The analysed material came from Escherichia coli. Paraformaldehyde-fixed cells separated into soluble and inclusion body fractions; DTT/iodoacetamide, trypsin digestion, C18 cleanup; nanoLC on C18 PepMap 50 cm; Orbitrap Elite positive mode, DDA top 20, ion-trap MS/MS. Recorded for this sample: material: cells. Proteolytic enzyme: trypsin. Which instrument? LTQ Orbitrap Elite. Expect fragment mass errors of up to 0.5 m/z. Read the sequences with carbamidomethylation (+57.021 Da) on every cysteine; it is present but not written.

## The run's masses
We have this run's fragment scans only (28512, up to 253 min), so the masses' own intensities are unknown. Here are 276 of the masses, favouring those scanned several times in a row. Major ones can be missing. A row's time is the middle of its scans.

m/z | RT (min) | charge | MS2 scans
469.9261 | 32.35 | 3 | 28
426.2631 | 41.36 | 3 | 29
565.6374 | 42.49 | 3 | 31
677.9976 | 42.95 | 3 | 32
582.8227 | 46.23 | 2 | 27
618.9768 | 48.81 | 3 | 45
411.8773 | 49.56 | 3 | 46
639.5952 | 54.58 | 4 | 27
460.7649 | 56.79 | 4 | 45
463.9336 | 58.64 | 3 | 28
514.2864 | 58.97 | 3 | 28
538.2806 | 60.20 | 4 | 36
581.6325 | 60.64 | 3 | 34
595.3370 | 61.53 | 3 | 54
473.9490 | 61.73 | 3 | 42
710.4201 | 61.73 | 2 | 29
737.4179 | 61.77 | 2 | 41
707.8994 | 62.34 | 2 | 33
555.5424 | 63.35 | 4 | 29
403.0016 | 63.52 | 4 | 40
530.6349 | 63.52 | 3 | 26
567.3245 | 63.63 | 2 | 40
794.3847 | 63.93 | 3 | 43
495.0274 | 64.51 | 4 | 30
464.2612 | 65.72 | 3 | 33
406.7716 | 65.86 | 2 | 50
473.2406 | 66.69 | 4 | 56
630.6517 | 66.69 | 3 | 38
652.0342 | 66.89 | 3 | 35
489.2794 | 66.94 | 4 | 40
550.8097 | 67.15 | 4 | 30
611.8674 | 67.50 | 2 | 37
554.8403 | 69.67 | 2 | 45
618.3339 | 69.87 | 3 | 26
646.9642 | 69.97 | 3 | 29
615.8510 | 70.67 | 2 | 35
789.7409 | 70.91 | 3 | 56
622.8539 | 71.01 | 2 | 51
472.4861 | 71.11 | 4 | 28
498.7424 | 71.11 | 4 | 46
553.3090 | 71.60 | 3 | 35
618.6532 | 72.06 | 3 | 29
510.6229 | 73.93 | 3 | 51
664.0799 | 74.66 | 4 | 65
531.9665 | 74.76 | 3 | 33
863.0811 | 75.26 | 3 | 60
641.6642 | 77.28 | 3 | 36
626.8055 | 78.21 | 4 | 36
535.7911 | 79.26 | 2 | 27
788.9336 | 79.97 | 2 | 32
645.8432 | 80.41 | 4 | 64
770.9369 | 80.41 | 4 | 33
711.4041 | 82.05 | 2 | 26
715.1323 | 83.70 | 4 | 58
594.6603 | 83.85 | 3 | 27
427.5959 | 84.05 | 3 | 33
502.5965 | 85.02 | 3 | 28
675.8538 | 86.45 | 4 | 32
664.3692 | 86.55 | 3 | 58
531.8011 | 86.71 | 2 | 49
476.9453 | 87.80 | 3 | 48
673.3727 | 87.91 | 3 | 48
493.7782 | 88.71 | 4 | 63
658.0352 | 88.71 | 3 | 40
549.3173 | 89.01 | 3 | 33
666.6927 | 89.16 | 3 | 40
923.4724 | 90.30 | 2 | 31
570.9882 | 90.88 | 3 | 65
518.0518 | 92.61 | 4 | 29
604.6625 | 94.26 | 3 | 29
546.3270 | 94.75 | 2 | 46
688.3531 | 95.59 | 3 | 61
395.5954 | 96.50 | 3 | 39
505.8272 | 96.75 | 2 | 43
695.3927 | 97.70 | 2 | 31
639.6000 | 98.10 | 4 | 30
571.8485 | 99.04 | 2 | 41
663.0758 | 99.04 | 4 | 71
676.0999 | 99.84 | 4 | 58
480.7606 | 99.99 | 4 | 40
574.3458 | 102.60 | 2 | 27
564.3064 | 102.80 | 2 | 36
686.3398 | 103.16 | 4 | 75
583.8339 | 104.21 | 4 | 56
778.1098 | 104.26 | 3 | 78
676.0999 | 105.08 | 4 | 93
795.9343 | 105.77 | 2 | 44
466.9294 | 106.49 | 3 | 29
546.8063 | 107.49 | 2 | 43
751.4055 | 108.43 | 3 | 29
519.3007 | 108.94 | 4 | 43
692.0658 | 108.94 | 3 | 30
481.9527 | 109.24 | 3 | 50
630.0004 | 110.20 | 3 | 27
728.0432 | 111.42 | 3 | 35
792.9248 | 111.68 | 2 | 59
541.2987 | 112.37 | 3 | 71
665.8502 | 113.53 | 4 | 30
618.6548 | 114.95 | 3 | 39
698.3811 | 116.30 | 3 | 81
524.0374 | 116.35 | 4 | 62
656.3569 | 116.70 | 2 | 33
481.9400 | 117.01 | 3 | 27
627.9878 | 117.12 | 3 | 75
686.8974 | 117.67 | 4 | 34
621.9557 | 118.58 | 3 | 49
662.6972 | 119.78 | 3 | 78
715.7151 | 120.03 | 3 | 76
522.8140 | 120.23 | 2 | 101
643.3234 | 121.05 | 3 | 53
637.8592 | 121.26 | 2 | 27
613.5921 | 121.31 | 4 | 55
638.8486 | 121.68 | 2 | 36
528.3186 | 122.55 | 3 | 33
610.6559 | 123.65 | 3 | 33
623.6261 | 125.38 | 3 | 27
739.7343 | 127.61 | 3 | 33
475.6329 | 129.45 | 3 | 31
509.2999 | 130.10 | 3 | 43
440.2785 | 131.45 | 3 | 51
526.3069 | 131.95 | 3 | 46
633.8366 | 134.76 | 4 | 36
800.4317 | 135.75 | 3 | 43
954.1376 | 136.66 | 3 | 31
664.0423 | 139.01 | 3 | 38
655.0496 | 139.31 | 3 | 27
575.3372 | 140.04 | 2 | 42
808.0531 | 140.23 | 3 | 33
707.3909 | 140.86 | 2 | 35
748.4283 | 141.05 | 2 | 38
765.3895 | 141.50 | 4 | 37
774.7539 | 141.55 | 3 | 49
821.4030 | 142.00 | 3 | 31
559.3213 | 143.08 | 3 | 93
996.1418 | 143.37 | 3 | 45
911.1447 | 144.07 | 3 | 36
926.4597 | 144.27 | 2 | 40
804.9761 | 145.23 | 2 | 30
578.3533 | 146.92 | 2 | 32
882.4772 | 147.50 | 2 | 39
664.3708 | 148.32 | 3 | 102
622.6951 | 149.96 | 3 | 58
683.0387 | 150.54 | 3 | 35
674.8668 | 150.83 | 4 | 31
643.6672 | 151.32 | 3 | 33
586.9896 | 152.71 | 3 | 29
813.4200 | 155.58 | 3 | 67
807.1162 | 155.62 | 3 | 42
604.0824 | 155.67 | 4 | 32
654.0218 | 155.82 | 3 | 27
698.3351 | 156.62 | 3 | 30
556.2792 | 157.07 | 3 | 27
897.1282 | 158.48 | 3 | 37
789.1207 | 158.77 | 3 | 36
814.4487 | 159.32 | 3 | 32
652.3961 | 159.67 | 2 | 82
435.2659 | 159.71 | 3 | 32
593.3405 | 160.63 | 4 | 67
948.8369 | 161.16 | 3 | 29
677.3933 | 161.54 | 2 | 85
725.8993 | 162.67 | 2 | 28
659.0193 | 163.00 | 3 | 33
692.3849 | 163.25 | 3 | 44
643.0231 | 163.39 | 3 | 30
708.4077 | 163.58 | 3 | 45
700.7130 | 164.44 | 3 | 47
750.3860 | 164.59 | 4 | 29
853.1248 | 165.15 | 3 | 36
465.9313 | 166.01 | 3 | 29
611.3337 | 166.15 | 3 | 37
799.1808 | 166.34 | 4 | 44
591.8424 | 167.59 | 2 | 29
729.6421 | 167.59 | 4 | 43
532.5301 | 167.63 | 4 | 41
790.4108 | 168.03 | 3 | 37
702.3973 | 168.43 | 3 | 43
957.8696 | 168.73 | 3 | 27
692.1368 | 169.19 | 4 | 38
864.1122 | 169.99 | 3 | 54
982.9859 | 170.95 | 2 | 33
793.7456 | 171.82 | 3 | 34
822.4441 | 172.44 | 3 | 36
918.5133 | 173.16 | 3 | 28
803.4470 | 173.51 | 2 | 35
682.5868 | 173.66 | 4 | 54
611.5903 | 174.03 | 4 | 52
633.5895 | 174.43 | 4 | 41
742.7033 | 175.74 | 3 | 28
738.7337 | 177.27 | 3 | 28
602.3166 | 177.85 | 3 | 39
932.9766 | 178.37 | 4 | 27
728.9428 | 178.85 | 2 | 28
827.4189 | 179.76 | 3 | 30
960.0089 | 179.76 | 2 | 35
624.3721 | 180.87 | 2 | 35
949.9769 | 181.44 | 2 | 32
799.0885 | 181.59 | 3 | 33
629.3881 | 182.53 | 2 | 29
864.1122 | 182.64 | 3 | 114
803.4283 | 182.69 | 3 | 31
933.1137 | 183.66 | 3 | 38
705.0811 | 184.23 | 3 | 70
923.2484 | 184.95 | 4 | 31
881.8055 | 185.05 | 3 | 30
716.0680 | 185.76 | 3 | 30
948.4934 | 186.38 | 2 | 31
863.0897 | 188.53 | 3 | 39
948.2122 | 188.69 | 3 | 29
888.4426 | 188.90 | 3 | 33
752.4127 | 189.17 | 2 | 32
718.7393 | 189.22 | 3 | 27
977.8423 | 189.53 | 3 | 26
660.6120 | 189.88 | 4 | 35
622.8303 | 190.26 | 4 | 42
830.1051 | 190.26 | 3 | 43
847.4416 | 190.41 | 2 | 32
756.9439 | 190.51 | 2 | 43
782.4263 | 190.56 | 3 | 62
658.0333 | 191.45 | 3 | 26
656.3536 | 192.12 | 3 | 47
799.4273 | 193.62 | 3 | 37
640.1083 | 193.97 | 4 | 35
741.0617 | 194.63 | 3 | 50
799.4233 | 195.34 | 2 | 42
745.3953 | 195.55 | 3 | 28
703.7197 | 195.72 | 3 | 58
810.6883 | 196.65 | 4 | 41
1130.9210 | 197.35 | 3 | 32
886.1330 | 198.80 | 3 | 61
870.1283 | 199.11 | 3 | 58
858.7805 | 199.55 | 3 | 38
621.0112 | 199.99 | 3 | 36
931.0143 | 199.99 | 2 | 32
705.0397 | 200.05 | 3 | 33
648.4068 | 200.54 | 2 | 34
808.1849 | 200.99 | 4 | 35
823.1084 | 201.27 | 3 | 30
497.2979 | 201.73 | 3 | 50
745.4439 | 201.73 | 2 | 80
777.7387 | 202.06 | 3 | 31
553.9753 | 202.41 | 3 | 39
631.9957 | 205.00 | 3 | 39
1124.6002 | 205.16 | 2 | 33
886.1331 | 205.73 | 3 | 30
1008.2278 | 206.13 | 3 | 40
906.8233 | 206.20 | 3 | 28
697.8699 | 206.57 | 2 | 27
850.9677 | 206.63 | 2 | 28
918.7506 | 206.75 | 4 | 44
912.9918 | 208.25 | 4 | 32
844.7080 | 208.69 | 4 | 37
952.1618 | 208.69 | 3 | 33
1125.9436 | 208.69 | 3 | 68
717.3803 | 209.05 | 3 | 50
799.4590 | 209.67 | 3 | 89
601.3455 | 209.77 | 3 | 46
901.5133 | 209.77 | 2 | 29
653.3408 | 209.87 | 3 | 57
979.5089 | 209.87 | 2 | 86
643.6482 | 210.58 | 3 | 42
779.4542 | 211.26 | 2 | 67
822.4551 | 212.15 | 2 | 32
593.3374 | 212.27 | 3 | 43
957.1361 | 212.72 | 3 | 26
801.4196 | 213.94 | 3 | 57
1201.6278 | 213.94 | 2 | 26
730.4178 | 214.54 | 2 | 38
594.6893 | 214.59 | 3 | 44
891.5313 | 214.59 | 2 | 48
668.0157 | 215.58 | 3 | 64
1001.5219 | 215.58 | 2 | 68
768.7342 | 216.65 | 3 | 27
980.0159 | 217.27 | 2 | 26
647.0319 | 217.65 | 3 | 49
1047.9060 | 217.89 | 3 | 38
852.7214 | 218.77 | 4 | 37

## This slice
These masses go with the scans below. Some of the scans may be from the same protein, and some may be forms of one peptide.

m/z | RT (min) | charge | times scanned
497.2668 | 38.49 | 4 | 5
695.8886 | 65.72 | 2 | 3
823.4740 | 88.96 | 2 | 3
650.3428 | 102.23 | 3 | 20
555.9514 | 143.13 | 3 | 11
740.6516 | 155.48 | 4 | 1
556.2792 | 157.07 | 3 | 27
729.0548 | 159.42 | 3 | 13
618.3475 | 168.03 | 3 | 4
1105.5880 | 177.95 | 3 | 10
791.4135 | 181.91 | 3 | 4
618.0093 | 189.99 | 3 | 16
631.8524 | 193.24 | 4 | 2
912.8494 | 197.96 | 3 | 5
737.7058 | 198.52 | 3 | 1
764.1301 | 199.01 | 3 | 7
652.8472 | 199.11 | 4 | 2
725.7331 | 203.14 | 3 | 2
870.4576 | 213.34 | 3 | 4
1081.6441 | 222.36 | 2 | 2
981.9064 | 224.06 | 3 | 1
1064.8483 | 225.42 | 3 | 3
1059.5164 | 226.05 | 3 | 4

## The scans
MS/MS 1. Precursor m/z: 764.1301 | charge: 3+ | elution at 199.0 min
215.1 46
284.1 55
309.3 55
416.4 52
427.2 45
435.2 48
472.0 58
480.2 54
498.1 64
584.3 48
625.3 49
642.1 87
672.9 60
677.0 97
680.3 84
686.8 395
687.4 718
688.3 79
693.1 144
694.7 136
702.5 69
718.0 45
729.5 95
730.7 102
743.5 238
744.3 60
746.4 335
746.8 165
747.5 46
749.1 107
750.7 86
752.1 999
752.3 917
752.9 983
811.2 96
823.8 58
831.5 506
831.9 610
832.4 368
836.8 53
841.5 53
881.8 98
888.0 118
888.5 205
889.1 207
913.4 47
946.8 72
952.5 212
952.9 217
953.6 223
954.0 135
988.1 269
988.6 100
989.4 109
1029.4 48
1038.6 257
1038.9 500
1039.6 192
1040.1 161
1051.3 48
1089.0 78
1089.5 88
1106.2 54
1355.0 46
Assigned peaks: 416.4 -> y3 +IRK; 677.0 -> y13++; 831.9 -> y16++ +PVI; 888.0 -> y17++ +L; 952.9 -> y18++ +E; 988.1 -> y19++ +A; 1038.9 -> y20++ +T; 693.1 -> y20+++; 1089.5 -> y21++ +T; 215.1 -> b2 +LT
Top candidate: LTTAELPVIASLGIAEVPVIRK
Match confidence: high, 90%
Not ruled out: nothing close

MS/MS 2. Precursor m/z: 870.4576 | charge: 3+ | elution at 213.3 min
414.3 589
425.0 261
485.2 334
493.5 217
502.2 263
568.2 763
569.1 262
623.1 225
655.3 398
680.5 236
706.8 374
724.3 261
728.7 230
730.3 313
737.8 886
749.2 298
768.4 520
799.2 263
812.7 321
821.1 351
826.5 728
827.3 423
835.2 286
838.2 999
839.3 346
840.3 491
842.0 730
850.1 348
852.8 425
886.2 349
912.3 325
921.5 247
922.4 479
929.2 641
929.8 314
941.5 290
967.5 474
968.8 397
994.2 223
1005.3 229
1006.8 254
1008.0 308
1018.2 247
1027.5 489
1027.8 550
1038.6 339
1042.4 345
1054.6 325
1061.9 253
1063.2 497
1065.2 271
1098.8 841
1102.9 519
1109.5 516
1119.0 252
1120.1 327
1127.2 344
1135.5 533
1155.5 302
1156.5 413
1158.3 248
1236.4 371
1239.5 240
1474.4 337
Assigned peaks: 414.3 -> y4; 485.2 -> y5 +A; 655.3 -> y7 +VA; 768.4 -> y8 +L; 967.5 -> y11 +GAA; 1038.6 -> y12 +A; 1135.5 -> y13 +P; 568.2 -> y13++; 929.8 -> y19++; 1119.0 -> y22++ +DN(deam)F; 737.8 -> b12++; 850.1 -> b15++ +PAG; 886.2 -> b16++ +A; 921.5 -> b17++ +A; 1027.8 -> b19++ +LV; 1063.2 -> b20++ +A; 1098.8 -> b21++ +A; 1127.2 -> b22++ +G; 728.7 -> b12-H2O++; 1239.5 -> b24++ or y24-H2O++
Top candidate: LFIDN(deam)FDKYTDTPAGAALVAAGPKL
Match confidence: high, 85%
Not ruled out: nothing close

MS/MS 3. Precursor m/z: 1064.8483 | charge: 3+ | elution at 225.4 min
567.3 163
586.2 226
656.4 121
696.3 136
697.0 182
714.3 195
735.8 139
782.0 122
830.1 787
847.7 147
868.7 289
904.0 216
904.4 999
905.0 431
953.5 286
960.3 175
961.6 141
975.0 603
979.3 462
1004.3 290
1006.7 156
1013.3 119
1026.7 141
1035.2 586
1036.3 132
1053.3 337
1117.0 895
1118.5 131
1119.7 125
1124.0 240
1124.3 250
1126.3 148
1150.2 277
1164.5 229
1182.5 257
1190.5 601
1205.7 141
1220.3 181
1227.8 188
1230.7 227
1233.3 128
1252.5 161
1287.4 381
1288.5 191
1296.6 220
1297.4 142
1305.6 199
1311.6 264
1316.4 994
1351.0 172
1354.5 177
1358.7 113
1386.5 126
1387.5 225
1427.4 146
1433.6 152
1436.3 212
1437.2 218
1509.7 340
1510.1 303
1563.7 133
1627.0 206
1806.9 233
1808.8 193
Assigned peaks: 1124.3 -> y8; 1287.4 -> y9 +Y; 1386.5 -> y10 +V; 1164.5 -> y20++; 1351.0 -> y23++ +M(ox)LN; 847.7 -> b17++; 1806.9 -> b18 +I; 904.4 -> b18++; 953.5 -> b19++ +V; 1035.2 -> b20++ +Y; 1117.0 -> b21++ +Y; 1190.5 -> b22++ +F; 1436.3 -> b26++; 1509.7 -> b27++ +F; 782.0 -> b16-H2O++; 1288.5 -> y9 M+1
Top candidate: ALYSGM(ox)LNASGGVIDDLIVYYFTEDFFR
Match confidence: low, 60%
Not ruled out: nothing close

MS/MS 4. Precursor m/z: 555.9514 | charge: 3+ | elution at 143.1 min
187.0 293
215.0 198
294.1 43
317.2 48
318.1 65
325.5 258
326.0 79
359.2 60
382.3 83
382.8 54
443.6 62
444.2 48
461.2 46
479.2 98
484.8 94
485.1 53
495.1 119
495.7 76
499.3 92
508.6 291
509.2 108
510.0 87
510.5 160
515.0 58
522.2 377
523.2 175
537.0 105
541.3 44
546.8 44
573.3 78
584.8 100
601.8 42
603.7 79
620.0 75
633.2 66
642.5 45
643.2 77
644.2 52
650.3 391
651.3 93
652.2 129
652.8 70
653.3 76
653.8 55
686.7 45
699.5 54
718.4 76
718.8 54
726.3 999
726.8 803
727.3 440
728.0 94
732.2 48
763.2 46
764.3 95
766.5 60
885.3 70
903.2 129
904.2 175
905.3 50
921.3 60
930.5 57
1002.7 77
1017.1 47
Assigned peaks: 294.1 -> y2 +FK; 522.2 -> y5 +GNG; 650.3 -> y6 +Q; 325.5 -> y6++; 763.2 -> y7 +I; 382.3 -> y7++; 921.3 -> y9 +SA; 652.8 -> y12++ +VHF; 726.3 -> y13++ +F; 484.8 -> y13+++; 215.0 -> b2 +DV; 903.2 -> b8; 508.6 -> b9++ +I; 187.0 -> a2; 523.2 -> y5 M+1; 651.3 -> y6 M+1
Top candidate: DVFVHFSAIQGNGFK
Match confidence: very high, 99%
Not ruled out: nothing close

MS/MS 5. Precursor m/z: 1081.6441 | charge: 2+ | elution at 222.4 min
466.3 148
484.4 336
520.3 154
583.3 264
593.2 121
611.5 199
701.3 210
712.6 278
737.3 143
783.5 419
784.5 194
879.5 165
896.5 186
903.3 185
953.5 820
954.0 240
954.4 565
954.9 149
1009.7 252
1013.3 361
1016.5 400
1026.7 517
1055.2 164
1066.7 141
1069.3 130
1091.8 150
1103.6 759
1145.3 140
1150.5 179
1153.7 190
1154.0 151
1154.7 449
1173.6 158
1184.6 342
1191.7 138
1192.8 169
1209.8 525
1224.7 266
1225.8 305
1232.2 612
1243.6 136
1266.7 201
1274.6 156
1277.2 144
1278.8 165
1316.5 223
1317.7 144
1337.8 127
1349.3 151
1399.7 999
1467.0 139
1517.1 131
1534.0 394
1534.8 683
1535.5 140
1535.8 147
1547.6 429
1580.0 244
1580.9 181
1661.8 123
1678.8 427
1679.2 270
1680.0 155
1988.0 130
Assigned peaks: 484.4 -> y4; 583.3 -> y5 +V; 712.6 -> y6 +E; 783.5 -> y7 +A; 896.5 -> y8 +I; 953.5 -> y9 +G; 1066.7 -> y10 +L; 1153.7 -> y11 +S; 1224.7 -> y12 +A; 1337.8 -> y13 +I; 1534.0 -> y15 +PV; 1009.7 -> b10; 1209.8 -> b12 +SL; 1266.7 -> b13 +G; 1580.0 -> b16 +IAE; 1678.8 -> b17 +V; 1988.0 -> b20 +PVI; 466.3 -> y4-H2O; 611.5 -> b6-H2O; 1191.7 -> b12-H2O; 784.5 -> y7 M+1; 1580.9 -> b16 M+1
Top candidate: LTTAELPVIASLGIAEVPVIR
Match confidence: very high, 99%
Not ruled out: nothing close

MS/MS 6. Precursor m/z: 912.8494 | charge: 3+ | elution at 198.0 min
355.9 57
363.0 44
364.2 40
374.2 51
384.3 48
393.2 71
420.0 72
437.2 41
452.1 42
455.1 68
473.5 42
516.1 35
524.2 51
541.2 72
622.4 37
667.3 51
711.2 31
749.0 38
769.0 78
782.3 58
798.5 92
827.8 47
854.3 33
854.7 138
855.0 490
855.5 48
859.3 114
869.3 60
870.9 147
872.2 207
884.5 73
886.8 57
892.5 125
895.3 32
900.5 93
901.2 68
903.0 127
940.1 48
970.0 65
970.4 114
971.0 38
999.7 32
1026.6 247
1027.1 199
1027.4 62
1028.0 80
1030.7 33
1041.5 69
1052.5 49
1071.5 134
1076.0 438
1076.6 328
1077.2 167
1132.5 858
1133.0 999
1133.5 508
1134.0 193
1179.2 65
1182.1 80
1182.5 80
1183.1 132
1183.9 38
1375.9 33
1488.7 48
Assigned peaks: 859.3 -> y7; 970.4 -> y18++; 1026.6 -> y19++ +L; 1076.0 -> y20++ +V; 1133.0 -> y21++ +I; 1182.5 -> y22++ +V; 374.2 -> b4; 798.5 -> b8; 667.3 -> b7-H2O
Top candidate: GTNTVIVLPIGIGQLGKDTPINWTTK
Match confidence: high, 90%
Not ruled out: nothing close

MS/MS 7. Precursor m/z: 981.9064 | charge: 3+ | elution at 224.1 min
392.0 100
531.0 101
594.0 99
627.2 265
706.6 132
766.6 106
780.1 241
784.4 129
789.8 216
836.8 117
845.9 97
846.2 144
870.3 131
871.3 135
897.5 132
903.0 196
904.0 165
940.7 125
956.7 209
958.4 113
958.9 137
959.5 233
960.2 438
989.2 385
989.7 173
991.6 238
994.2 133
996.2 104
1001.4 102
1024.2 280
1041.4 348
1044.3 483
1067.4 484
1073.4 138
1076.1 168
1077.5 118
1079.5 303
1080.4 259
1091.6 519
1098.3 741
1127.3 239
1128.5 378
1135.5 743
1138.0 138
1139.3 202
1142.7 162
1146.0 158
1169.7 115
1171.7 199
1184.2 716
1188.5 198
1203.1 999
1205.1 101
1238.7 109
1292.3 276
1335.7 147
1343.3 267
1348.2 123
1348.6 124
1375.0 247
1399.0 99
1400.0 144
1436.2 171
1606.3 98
Assigned peaks: 784.4 -> y7; 897.5 -> y8 +I; 392.0 -> b3 +IFM; 903.0 -> b16++; 959.5 -> b17++ +I; 1024.2 -> b18++ +E; 1138.0 -> b20++ +IN; 1292.3 -> b23++ +PLV; 766.6 -> y7-H2O; 1128.5 -> b20-H2O++
Top candidate: IFMGLATIFLERDLALIEINPLVITK
Match confidence: high, 90%
Not ruled out: nothing close

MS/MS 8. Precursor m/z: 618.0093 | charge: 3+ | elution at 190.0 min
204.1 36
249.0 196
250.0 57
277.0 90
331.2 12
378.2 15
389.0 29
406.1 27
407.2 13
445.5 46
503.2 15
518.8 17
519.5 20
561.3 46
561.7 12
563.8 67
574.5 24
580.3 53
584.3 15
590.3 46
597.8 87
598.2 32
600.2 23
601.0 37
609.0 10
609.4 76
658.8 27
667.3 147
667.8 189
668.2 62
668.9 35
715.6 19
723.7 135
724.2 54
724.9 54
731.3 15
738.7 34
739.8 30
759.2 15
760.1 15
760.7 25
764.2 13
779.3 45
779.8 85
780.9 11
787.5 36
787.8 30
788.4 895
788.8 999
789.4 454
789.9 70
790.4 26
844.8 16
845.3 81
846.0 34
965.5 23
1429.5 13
Assigned peaks: 561.3 -> y10++; 667.8 -> y12++ +PD; 445.5 -> y12+++; 723.7 -> y13++ +L; 788.8 -> y14++ +E; 845.3 -> y15++ +I; 563.8 -> y15+++; 277.0 -> b2 +YI; 406.1 -> b3 +E; 519.5 -> b4 +L; 731.3 -> b6 +PD; 965.5 -> b8 +AY; 598.2 -> b5-H2O; 249.0 -> a2; 779.8 -> y14-H2O++ or y14-NH3++
Top candidate: YIELPDAYKSVIEALK
Match confidence: very high, 99%
Not ruled out: nothing close

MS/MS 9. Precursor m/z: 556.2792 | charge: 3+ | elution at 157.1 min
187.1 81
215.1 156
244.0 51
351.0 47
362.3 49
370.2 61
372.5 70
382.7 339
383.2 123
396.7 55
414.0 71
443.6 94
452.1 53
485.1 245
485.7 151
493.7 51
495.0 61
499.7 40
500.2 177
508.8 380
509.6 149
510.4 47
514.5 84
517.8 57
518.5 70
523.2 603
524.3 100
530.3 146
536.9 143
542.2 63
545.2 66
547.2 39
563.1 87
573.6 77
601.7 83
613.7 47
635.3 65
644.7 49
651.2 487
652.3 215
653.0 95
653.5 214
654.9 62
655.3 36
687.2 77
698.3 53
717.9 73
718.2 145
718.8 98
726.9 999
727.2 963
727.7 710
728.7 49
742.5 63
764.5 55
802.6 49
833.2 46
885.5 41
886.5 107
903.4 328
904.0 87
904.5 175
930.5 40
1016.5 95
Relative to scan 4, the neutral mass is about 0.98 Da heavier. Shared peaks include that scan's b2, b8, b9++, y7++ and y13+++.
Assigned peaks: 523.2 -> y5; 651.2 -> y6 +Q; 764.5 -> y7 +I; 382.7 -> y7++; 726.9 -> y13++; 485.1 -> y13+++; 215.1 -> b2 +DV; 903.4 -> b8; 452.1 -> b8++; 1016.5 -> b9 +I; 508.8 -> b9++; 601.7 -> b11++ +QG; 717.9 -> y13-H2O++; 499.7 -> b9-H2O++; 187.1 -> a2; 443.6 -> b8-H2O++ or b8-NH3++; 524.3 -> y5 M+1; 652.3 -> y6 M+1
Top candidate: DVFVHFSAIQGN(deam)GFK
Match confidence: very high, 98%
Not ruled out: nothing close

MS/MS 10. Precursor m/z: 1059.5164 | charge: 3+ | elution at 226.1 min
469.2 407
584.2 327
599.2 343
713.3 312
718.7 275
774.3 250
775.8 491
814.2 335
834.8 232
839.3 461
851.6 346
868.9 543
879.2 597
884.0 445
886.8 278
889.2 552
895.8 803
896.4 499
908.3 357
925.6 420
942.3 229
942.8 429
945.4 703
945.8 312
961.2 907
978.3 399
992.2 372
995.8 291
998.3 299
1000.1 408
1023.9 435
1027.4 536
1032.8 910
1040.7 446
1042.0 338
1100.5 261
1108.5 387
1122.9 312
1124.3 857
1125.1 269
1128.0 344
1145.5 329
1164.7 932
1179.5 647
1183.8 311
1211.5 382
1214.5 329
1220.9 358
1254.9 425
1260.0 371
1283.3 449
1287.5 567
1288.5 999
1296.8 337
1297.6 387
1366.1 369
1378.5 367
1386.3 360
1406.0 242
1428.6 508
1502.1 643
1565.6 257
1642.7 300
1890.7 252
Assigned peaks: 469.2 -> y3 +FFR; 584.2 -> y4 +D; 713.3 -> y5 +E; 814.2 -> y6 +T; 961.2 -> y7 +F; 1124.3 -> y8 +Y; 1287.5 -> y9 +Y; 1386.3 -> y10 +V; 978.3 -> y15++; 1220.9 -> y21++; 839.3 -> b17++; 895.8 -> b18++ +I; 945.4 -> b19++ +V; 1027.4 -> b20++ +Y; 1108.5 -> b21++ +Y; 1297.6 -> b24++ +FTE; 1428.6 -> b26++ +DF; 1502.1 -> b27++ +F; 1406.0 -> y25-H2O++; 886.8 -> b18-H2O++; 774.3 -> b16-H2O++ or b16-NH3++
Top candidate: ALYSGMLNASGGVIDDLIVYYFTEDFFR
Match confidence: high, 90%
Not ruled out: nothing close

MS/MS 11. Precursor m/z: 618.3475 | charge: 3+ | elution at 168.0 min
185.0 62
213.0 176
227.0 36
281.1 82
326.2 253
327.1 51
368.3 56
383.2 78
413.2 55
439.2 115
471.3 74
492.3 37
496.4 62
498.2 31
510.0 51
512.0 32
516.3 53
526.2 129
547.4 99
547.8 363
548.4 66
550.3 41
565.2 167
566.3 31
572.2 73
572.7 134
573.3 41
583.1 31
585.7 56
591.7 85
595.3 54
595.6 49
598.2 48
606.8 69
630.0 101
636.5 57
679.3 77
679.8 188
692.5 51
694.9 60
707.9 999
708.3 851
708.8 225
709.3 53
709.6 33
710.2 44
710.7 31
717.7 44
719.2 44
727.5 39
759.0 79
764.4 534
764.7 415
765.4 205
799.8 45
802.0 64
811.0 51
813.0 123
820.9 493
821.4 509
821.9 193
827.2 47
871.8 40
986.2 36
Assigned peaks: 827.2 -> y7; 572.7 -> y10++ +GFI; 630.0 -> y11++ +N; 679.8 -> y12++ +V; 707.9 -> y13++ +G; 764.4 -> y14++ +L; 821.4 -> y15++ +I; 547.8 -> y15+++; 213.0 -> b2 +VL; 326.2 -> b3 +I; 439.2 -> b4 +L; 496.4 -> b5 +G; 595.3 -> b6 +V; 185.0 -> a2
Top candidate: VLILGVNGFIGN(deam)HLTER
Match confidence: very low, 25%
Not ruled out: VLILGVN(deam)GFIGNHLTER [very low, 15%]

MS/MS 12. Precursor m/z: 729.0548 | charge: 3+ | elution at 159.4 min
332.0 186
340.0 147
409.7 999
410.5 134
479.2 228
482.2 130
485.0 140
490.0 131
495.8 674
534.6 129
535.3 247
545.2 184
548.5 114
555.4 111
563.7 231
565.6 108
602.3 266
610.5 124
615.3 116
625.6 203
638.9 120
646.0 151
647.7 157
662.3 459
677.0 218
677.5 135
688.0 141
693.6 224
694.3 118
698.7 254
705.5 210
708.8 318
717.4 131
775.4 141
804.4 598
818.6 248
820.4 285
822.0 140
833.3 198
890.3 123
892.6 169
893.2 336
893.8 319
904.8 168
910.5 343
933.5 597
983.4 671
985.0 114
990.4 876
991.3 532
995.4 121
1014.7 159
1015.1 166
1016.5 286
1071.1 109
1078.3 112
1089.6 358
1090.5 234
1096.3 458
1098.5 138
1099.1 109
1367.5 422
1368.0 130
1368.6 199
Assigned peaks: 479.2 -> y4; 818.6 -> y7 +PLE; 409.7 -> y7++; 933.5 -> y8 +D; 990.4 -> y9 +G; 495.8 -> y9++; 1089.6 -> y10 +V; 602.3 -> y11++ +L; 893.2 -> y16++; 638.9 -> y17+++ +K; 1015.1 -> y18++ +D; 662.3 -> b6; 820.4 -> b8 +SA; 983.4 -> b9 +Y; 1367.5 -> b13; 332.0 -> y3 or b6++; 545.2 -> y10++ or b5-H2O; 991.3 -> y9 M+1; 1090.5 -> y10 M+1
Top candidate: GVDKYVSAYLVGDPLEFGKK
Match confidence: very high, 99%
Not ruled out: nothing close

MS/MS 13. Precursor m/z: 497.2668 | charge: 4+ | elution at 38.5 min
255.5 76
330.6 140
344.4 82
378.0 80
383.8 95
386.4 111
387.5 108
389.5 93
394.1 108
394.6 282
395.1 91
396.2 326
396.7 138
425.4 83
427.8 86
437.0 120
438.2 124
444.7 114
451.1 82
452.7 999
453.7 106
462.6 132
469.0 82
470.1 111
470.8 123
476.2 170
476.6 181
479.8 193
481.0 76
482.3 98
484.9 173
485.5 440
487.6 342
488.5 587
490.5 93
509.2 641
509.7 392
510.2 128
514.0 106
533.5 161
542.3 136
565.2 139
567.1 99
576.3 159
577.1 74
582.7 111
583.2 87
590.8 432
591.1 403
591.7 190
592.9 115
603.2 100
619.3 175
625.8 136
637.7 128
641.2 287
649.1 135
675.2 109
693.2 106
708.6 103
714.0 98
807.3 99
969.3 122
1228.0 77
Assigned peaks: 576.3 -> y5; 452.7 -> y8++ +INT; 509.2 -> y9++ +I; 590.8 -> y10++ +Y; 641.2 -> y11++ +T; 542.3 -> b5; 969.3 -> b8 +YTY; 485.5 -> b8++; 396.2 -> y7++ or b4-NH3; 577.1 -> y5 M+1
Top candidate: IKNGEYTYIINTTSGRR
Match confidence: very high, 99%
Not ruled out: nothing close

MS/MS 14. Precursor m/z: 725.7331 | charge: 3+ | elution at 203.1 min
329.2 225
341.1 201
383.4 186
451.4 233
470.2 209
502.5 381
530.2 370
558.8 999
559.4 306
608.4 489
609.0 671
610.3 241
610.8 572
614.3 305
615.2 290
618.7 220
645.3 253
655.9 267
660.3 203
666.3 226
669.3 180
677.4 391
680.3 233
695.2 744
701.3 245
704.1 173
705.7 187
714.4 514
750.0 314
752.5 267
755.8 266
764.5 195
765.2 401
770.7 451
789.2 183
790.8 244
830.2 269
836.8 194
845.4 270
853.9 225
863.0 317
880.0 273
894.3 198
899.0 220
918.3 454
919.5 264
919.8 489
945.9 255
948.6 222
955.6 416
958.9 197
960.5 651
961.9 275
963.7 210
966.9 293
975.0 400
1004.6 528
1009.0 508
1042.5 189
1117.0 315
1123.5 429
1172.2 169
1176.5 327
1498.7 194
Assigned peaks: 451.4 -> y3 +LYR; 614.3 -> y4 +Y; 701.3 -> y5 +S; 845.4 -> y7 +GS; 960.5 -> y8 +D; 530.2 -> y9++ +V; 918.3 -> y16++; 975.0 -> y17++ +I; 341.1 -> b3 +VQI; 680.3 -> b6 +PQN; 502.5 -> b9++ +PLI; 558.8 -> b10++ +L; 608.4 -> b11++ +V; 666.3 -> b12++ +D; 863.0 -> b16++; 919.8 -> b17++ +L; 1042.5 -> y9-NH3; 853.9 -> b16-H2O++
Top candidate: VQIPQNPLILVDGSSYLYR
Match confidence: very high, 99%
Not ruled out: nothing close

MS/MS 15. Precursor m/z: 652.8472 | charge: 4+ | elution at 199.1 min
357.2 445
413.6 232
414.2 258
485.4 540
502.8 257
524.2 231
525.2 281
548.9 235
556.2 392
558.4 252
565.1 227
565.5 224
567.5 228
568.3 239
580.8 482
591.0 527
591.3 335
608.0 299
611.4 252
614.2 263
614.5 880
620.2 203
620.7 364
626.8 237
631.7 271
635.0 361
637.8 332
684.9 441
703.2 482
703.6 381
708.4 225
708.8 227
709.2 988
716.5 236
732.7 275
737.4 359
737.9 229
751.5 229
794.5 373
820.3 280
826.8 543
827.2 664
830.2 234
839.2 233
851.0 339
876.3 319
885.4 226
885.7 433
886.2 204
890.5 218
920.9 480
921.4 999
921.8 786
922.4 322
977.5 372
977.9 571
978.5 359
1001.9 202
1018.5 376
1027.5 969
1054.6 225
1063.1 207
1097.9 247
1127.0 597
Compared with scan 2, this peptide measures about 0.99 Da lighter. Shared peaks include that scan's b12++, b16++, b19++, b22++, y4, y5 and y13++.
Assigned peaks: 357.2 -> y3 +PKL; 414.2 -> y4 +G; 485.4 -> y5 +A; 556.2 -> y6 +A; 568.3 -> y13++; 737.4 -> b12++; 885.7 -> b16++; 920.9 -> b17++ +A; 977.9 -> b18++ +L; 1027.5 -> b19++ +V; 1097.9 -> b21++ +AA; 1127.0 -> b22++ +G
Top candidate: LFIDNFDKYTDTPAGAALVAAGPKL
Match confidence: high, 90%
Not ruled out: nothing close

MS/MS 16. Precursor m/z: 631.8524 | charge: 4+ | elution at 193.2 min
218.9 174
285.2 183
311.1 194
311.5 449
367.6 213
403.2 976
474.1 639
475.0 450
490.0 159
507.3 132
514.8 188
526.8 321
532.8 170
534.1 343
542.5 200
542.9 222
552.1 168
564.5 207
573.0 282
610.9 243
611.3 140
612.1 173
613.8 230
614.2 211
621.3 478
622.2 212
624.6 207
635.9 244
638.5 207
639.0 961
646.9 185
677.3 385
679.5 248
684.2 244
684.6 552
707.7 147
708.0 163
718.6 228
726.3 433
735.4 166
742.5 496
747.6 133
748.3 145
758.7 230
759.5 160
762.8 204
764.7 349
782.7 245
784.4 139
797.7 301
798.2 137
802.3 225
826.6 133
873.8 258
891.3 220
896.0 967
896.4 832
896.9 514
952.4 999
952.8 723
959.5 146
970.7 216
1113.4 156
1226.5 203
Assigned peaks: 403.2 -> y3 +IDR; 474.1 -> y4 +A; 621.3 -> y5 +F; 311.5 -> y5++; 367.6 -> y6++ +L; 742.5 -> y13++; 613.8 -> b11++; 677.3 -> b12++ +Q; 797.7 -> b14++ +KL; 896.0 -> b16++ +PV; 952.4 -> b17++ +L; 684.6 -> b18+++ +F; 622.2 -> y5 M+1
Top candidate: AYDQVLHDVAIQKLPVLFAIDR
Match confidence: very high, 99%
Not ruled out: nothing close

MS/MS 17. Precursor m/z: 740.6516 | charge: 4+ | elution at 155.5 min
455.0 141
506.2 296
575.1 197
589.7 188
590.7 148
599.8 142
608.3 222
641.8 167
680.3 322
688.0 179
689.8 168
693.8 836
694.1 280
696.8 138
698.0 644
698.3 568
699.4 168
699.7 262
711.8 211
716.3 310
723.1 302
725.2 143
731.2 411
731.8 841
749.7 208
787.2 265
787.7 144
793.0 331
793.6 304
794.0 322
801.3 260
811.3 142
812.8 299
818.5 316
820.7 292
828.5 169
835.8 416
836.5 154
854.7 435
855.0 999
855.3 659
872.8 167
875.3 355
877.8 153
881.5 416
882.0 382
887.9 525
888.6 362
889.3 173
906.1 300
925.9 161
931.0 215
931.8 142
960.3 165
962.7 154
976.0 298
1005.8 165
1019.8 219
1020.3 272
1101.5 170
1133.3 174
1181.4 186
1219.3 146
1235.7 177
Assigned peaks: 875.3 -> y9; 589.7 -> y11++ +RF; 731.8 -> y14++ +PAD; 812.8 -> y15++ +Y; 881.5 -> y16++ +H; 1019.8 -> y18++ +LY; 723.1 -> y19+++ +E; 835.8 -> y22+++ +KPL; 855.0 -> y23+++ +G; 887.9 -> y24+++ +V; 455.0 -> b5; 680.3 -> b7 +KP; 599.8 -> b11++; 749.7 -> b13++ +HY; 906.1 -> b25+++
Top candidate: VAQVGKPLELYHYPADRFVAGFIGSPK
Match confidence: very high, 99%
Not ruled out: nothing close

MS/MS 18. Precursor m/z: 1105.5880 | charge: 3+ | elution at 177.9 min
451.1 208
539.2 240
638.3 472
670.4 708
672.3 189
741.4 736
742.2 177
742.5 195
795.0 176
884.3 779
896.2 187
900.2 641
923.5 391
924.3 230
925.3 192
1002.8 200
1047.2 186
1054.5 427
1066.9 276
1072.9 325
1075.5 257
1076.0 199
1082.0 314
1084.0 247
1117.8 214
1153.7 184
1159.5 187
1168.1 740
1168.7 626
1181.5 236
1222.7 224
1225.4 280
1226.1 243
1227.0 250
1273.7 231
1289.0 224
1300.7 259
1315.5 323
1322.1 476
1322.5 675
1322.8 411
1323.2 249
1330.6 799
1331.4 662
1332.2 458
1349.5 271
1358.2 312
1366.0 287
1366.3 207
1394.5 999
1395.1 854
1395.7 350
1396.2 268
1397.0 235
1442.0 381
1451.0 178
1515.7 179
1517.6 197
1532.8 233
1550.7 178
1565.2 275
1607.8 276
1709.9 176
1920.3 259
Assigned peaks: 670.4 -> y6; 741.4 -> y7 +A; 1054.5 -> y10 +EAI; 1153.7 -> y11 +V; 1515.7 -> y15; 884.3 -> y17++ +HD; 1047.2 -> y20++ +PLD; 1075.5 -> y21++ +G; 1168.1 -> y23++ +GK; 1225.4 -> y24++ +D; 1330.6 -> y26++ +PI; 1366.0 -> y27++ +A; 1394.5 -> y28++ +G; 1222.7 -> b13; 900.2 -> b18++; 1002.8 -> b20++ +GF; 1082.0 -> b22++ +SA; 638.3 -> b7-NH3; 742.2 -> y7 M+1
Top candidate: VVNTLGAPIDGKGPLDHDGFSAVEAIAPGVIER
Match confidence: very high, 99%
Not ruled out: nothing close

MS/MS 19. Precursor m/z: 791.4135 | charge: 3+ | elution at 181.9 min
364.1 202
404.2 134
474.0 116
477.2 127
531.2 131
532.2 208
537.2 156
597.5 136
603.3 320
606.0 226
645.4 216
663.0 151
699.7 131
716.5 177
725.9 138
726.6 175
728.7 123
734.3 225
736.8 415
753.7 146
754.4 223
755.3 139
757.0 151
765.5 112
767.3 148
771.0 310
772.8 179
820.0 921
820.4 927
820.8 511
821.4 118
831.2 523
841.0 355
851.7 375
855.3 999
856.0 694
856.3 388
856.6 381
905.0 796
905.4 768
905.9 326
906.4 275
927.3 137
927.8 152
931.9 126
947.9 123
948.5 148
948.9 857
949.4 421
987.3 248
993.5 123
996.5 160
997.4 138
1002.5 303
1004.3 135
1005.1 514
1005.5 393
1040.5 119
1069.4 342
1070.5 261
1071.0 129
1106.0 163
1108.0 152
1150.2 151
Assigned peaks: 820.4 -> y15++; 855.3 -> y16++ +A; 905.0 -> y17++ +V; 948.9 -> y18++ +S; 1005.1 -> y19++ +L; 1069.4 -> y20++ +E; 364.1 -> b3 +YAE; 477.2 -> b4 +L; 734.3 -> b7 +SVA; 645.4 -> b6-H2O
Top candidate: YAELSVAGGPFATLLAHRQEEI
Match confidence: high, 90%
Not ruled out: nothing close

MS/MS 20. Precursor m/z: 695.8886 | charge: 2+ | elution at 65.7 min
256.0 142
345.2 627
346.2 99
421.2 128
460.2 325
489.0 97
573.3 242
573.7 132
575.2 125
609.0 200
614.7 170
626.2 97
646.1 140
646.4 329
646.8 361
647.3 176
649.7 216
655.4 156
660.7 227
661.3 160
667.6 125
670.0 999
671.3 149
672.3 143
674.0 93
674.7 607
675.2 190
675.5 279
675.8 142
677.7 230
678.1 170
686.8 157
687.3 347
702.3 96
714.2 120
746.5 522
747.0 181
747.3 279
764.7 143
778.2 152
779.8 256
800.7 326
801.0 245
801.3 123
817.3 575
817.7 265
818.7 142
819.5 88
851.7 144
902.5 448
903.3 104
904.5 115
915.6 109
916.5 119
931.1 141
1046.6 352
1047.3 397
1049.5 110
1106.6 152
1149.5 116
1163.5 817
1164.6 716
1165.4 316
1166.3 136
Assigned peaks: 345.2 -> y3 +GIR; 460.2 -> y4 +N(deam); 573.3 -> y5 +L; 702.3 -> y6 +E; 801.3 -> y7 +V; 902.5 -> y8 +T; 1049.5 -> y9 +F; 1106.6 -> y10 +G; 1163.5 -> y11 +G; 646.8 -> y12++ +K; 1046.6 -> b10; 671.3 -> b7-H2O; 687.3 -> precursor-H2O++; 903.3 -> y8 M+1; 1164.6 -> y11 M+1
Top candidate: VKGGFTVELN(deam)GIR
Match confidence: very high, 99%
Not ruled out: nothing close

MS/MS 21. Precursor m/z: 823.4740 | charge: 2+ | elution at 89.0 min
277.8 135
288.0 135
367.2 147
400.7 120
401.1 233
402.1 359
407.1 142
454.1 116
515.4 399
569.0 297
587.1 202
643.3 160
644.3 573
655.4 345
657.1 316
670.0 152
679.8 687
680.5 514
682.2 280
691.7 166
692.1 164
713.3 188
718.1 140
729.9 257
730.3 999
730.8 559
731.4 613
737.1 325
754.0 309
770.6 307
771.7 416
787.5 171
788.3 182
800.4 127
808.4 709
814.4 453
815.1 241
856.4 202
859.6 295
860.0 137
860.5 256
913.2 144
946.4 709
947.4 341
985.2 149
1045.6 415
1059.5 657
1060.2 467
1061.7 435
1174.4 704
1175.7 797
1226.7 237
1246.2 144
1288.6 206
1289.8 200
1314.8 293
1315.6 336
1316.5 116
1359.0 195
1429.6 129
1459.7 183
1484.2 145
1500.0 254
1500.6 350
Assigned peaks: 402.1 -> y4; 515.4 -> y5 +L; 643.3 -> y6 +K; 946.4 -> y9 +SSE; 1059.5 -> y10 +I; 1174.4 -> y11 +D; 644.3 -> y12++ +I; 679.8 -> y13++ +A; 1459.7 -> y14 +T; 730.3 -> y14++; 288.0 -> b3 +SVT; 587.1 -> b6 +AID; 1315.6 -> b13; 454.1 -> b5-H2O; 682.2 -> b7-H2O; 856.4 -> b9-H2O; 814.4 -> precursor-H2O++; 947.4 -> y9 M+1; 1316.5 -> b13 M+1
Top candidate: SVTAIDISSEKLALAK
Match confidence: very high, 99%
Not ruled out: nothing close

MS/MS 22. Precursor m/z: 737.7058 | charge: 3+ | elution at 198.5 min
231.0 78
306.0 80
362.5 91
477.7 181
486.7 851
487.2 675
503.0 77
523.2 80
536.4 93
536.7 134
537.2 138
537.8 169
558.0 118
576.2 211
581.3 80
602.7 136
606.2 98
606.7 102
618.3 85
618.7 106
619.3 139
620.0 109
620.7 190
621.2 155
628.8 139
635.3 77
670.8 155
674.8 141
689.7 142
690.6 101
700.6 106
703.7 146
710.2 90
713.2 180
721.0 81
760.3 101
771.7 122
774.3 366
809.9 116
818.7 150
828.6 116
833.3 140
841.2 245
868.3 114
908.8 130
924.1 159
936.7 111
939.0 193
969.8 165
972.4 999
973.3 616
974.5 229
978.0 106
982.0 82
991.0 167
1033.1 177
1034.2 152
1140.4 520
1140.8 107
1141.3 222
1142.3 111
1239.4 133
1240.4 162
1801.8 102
Assigned peaks: 576.2 -> y5; 972.4 -> y9; 486.7 -> y9++; 536.7 -> y10++ +V; 868.3 -> y17++; 635.3 -> b6; 1140.4 -> b11; 1239.4 -> b12 +V; 620.7 -> b12++; 818.7 -> b16++; 1033.1 -> b20++; 760.3 -> y7 or y14++; 973.3 -> y9 M+1
Top candidate: YAEIASGDLGYVPDALGCVLK
Match confidence: high, 90%
Not ruled out: nothing close

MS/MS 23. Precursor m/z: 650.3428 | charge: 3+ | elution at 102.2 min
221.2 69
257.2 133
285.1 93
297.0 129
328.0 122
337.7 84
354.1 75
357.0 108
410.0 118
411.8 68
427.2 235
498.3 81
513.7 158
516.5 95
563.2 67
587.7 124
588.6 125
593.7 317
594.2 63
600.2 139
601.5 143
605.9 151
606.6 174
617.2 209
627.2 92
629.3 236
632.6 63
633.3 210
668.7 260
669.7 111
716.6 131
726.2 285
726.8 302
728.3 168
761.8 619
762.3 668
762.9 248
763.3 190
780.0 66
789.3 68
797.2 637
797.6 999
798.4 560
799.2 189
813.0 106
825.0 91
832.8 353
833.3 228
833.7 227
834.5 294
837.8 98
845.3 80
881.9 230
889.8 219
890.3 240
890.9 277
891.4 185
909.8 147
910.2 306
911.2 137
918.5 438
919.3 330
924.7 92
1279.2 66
Assigned peaks: 600.2 -> y5; 728.3 -> y6 +K; 513.7 -> y9++ +IAN; 726.8 -> y12++ +DYF; 762.3 -> y13++ +A; 797.6 -> y14++ +A; 832.8 -> y15++ +A; 890.3 -> y16++ +N; 593.7 -> y16+++; 918.5 -> y17++ +G; 285.1 -> b3 +LGN; 427.2 -> b5 +AA; 498.3 -> b6 +A; 354.1 -> y3-H2O; 257.2 -> a3; 587.7 -> y10++ or y16-H2O+++
Top candidate: LGNAAADYFIANKIDQPK
Match confidence: very high, 99%
Not ruled out: nothing close

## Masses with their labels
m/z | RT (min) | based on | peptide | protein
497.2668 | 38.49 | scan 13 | IKNGEYTYIINTTSGRR | carB
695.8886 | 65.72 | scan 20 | VKGGFTVELN(deam)GIR | rpsA
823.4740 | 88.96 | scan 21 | SVTAIDISSEKLALAK | gatD
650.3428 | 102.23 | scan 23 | LGNAAADYFIANKIDQPK | yphF
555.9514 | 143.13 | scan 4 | DVFVHFSAIQGNGFK | cspC
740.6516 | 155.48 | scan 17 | VAQVGKPLELYHYPADRFVAGFIGSPK | malK
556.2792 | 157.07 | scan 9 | DVFVHFSAIQGN(deam)GFK | cspC
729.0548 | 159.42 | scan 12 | GVDKYVSAYLVGDPLEFGKK | yphF
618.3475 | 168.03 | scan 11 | VLILGVNGFIGN(deam)HLTER (only a guess) | arnA, if the peptide is right
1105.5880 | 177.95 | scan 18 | VVNTLGAPIDGKGPLDHDGFSAVEAIAPGVIER | atpA
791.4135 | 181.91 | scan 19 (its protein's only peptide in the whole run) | YAELSVAGGPFATLLAHRQEEI | cydD (rests on one peptide)
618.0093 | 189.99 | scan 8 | YIELPDAYKSVIEALK | pyrG
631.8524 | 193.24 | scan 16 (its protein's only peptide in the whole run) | AYDQVLHDVAIQKLPVLFAIDR | dxs (rests on one peptide)
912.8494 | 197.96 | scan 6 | GTNTVIVLPIGIGQLGKDTPINWTTK | ybiS
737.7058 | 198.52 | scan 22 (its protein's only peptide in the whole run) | YAEIASGDLGYVPDALGCVLK | yaeP (rests on one peptide)
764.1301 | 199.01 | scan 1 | LTTAELPVIASLGIAEVPVIRK | moeA
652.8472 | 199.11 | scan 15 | LFIDNFDKYTDTPAGAALVAAGPKL | pckA
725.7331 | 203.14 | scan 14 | VQIPQNPLILVDGSSYLYR | polA
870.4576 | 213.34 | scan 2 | LFIDN(deam)FDKYTDTPAGAALVAAGPKL | pckA
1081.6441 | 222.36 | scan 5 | LTTAELPVIASLGIAEVPVIR | moeA
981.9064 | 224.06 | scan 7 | IFMGLATIFLERDLALIEINPLVITK | sucC
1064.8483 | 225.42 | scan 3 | ALYSGM(ox)LNASGGVIDDLIVYYFTEDFFR (uncertain) | gcvT, if the peptide is right
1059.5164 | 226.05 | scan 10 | ALYSGMLNASGGVIDDLIVYYFTEDFFR | gcvT

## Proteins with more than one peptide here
- Scans 1 and 5: 2 peptides of Molybdopterin molybdenumtransferase (moeA, P12281). These scans cover residues 156-177 of its 411 residues.
- Scans 12 and 23: 2 peptides of ABC transporter periplasmic-binding protein YphF (yphF, P77269). These scans cover residues 126-163 of its 327 residues.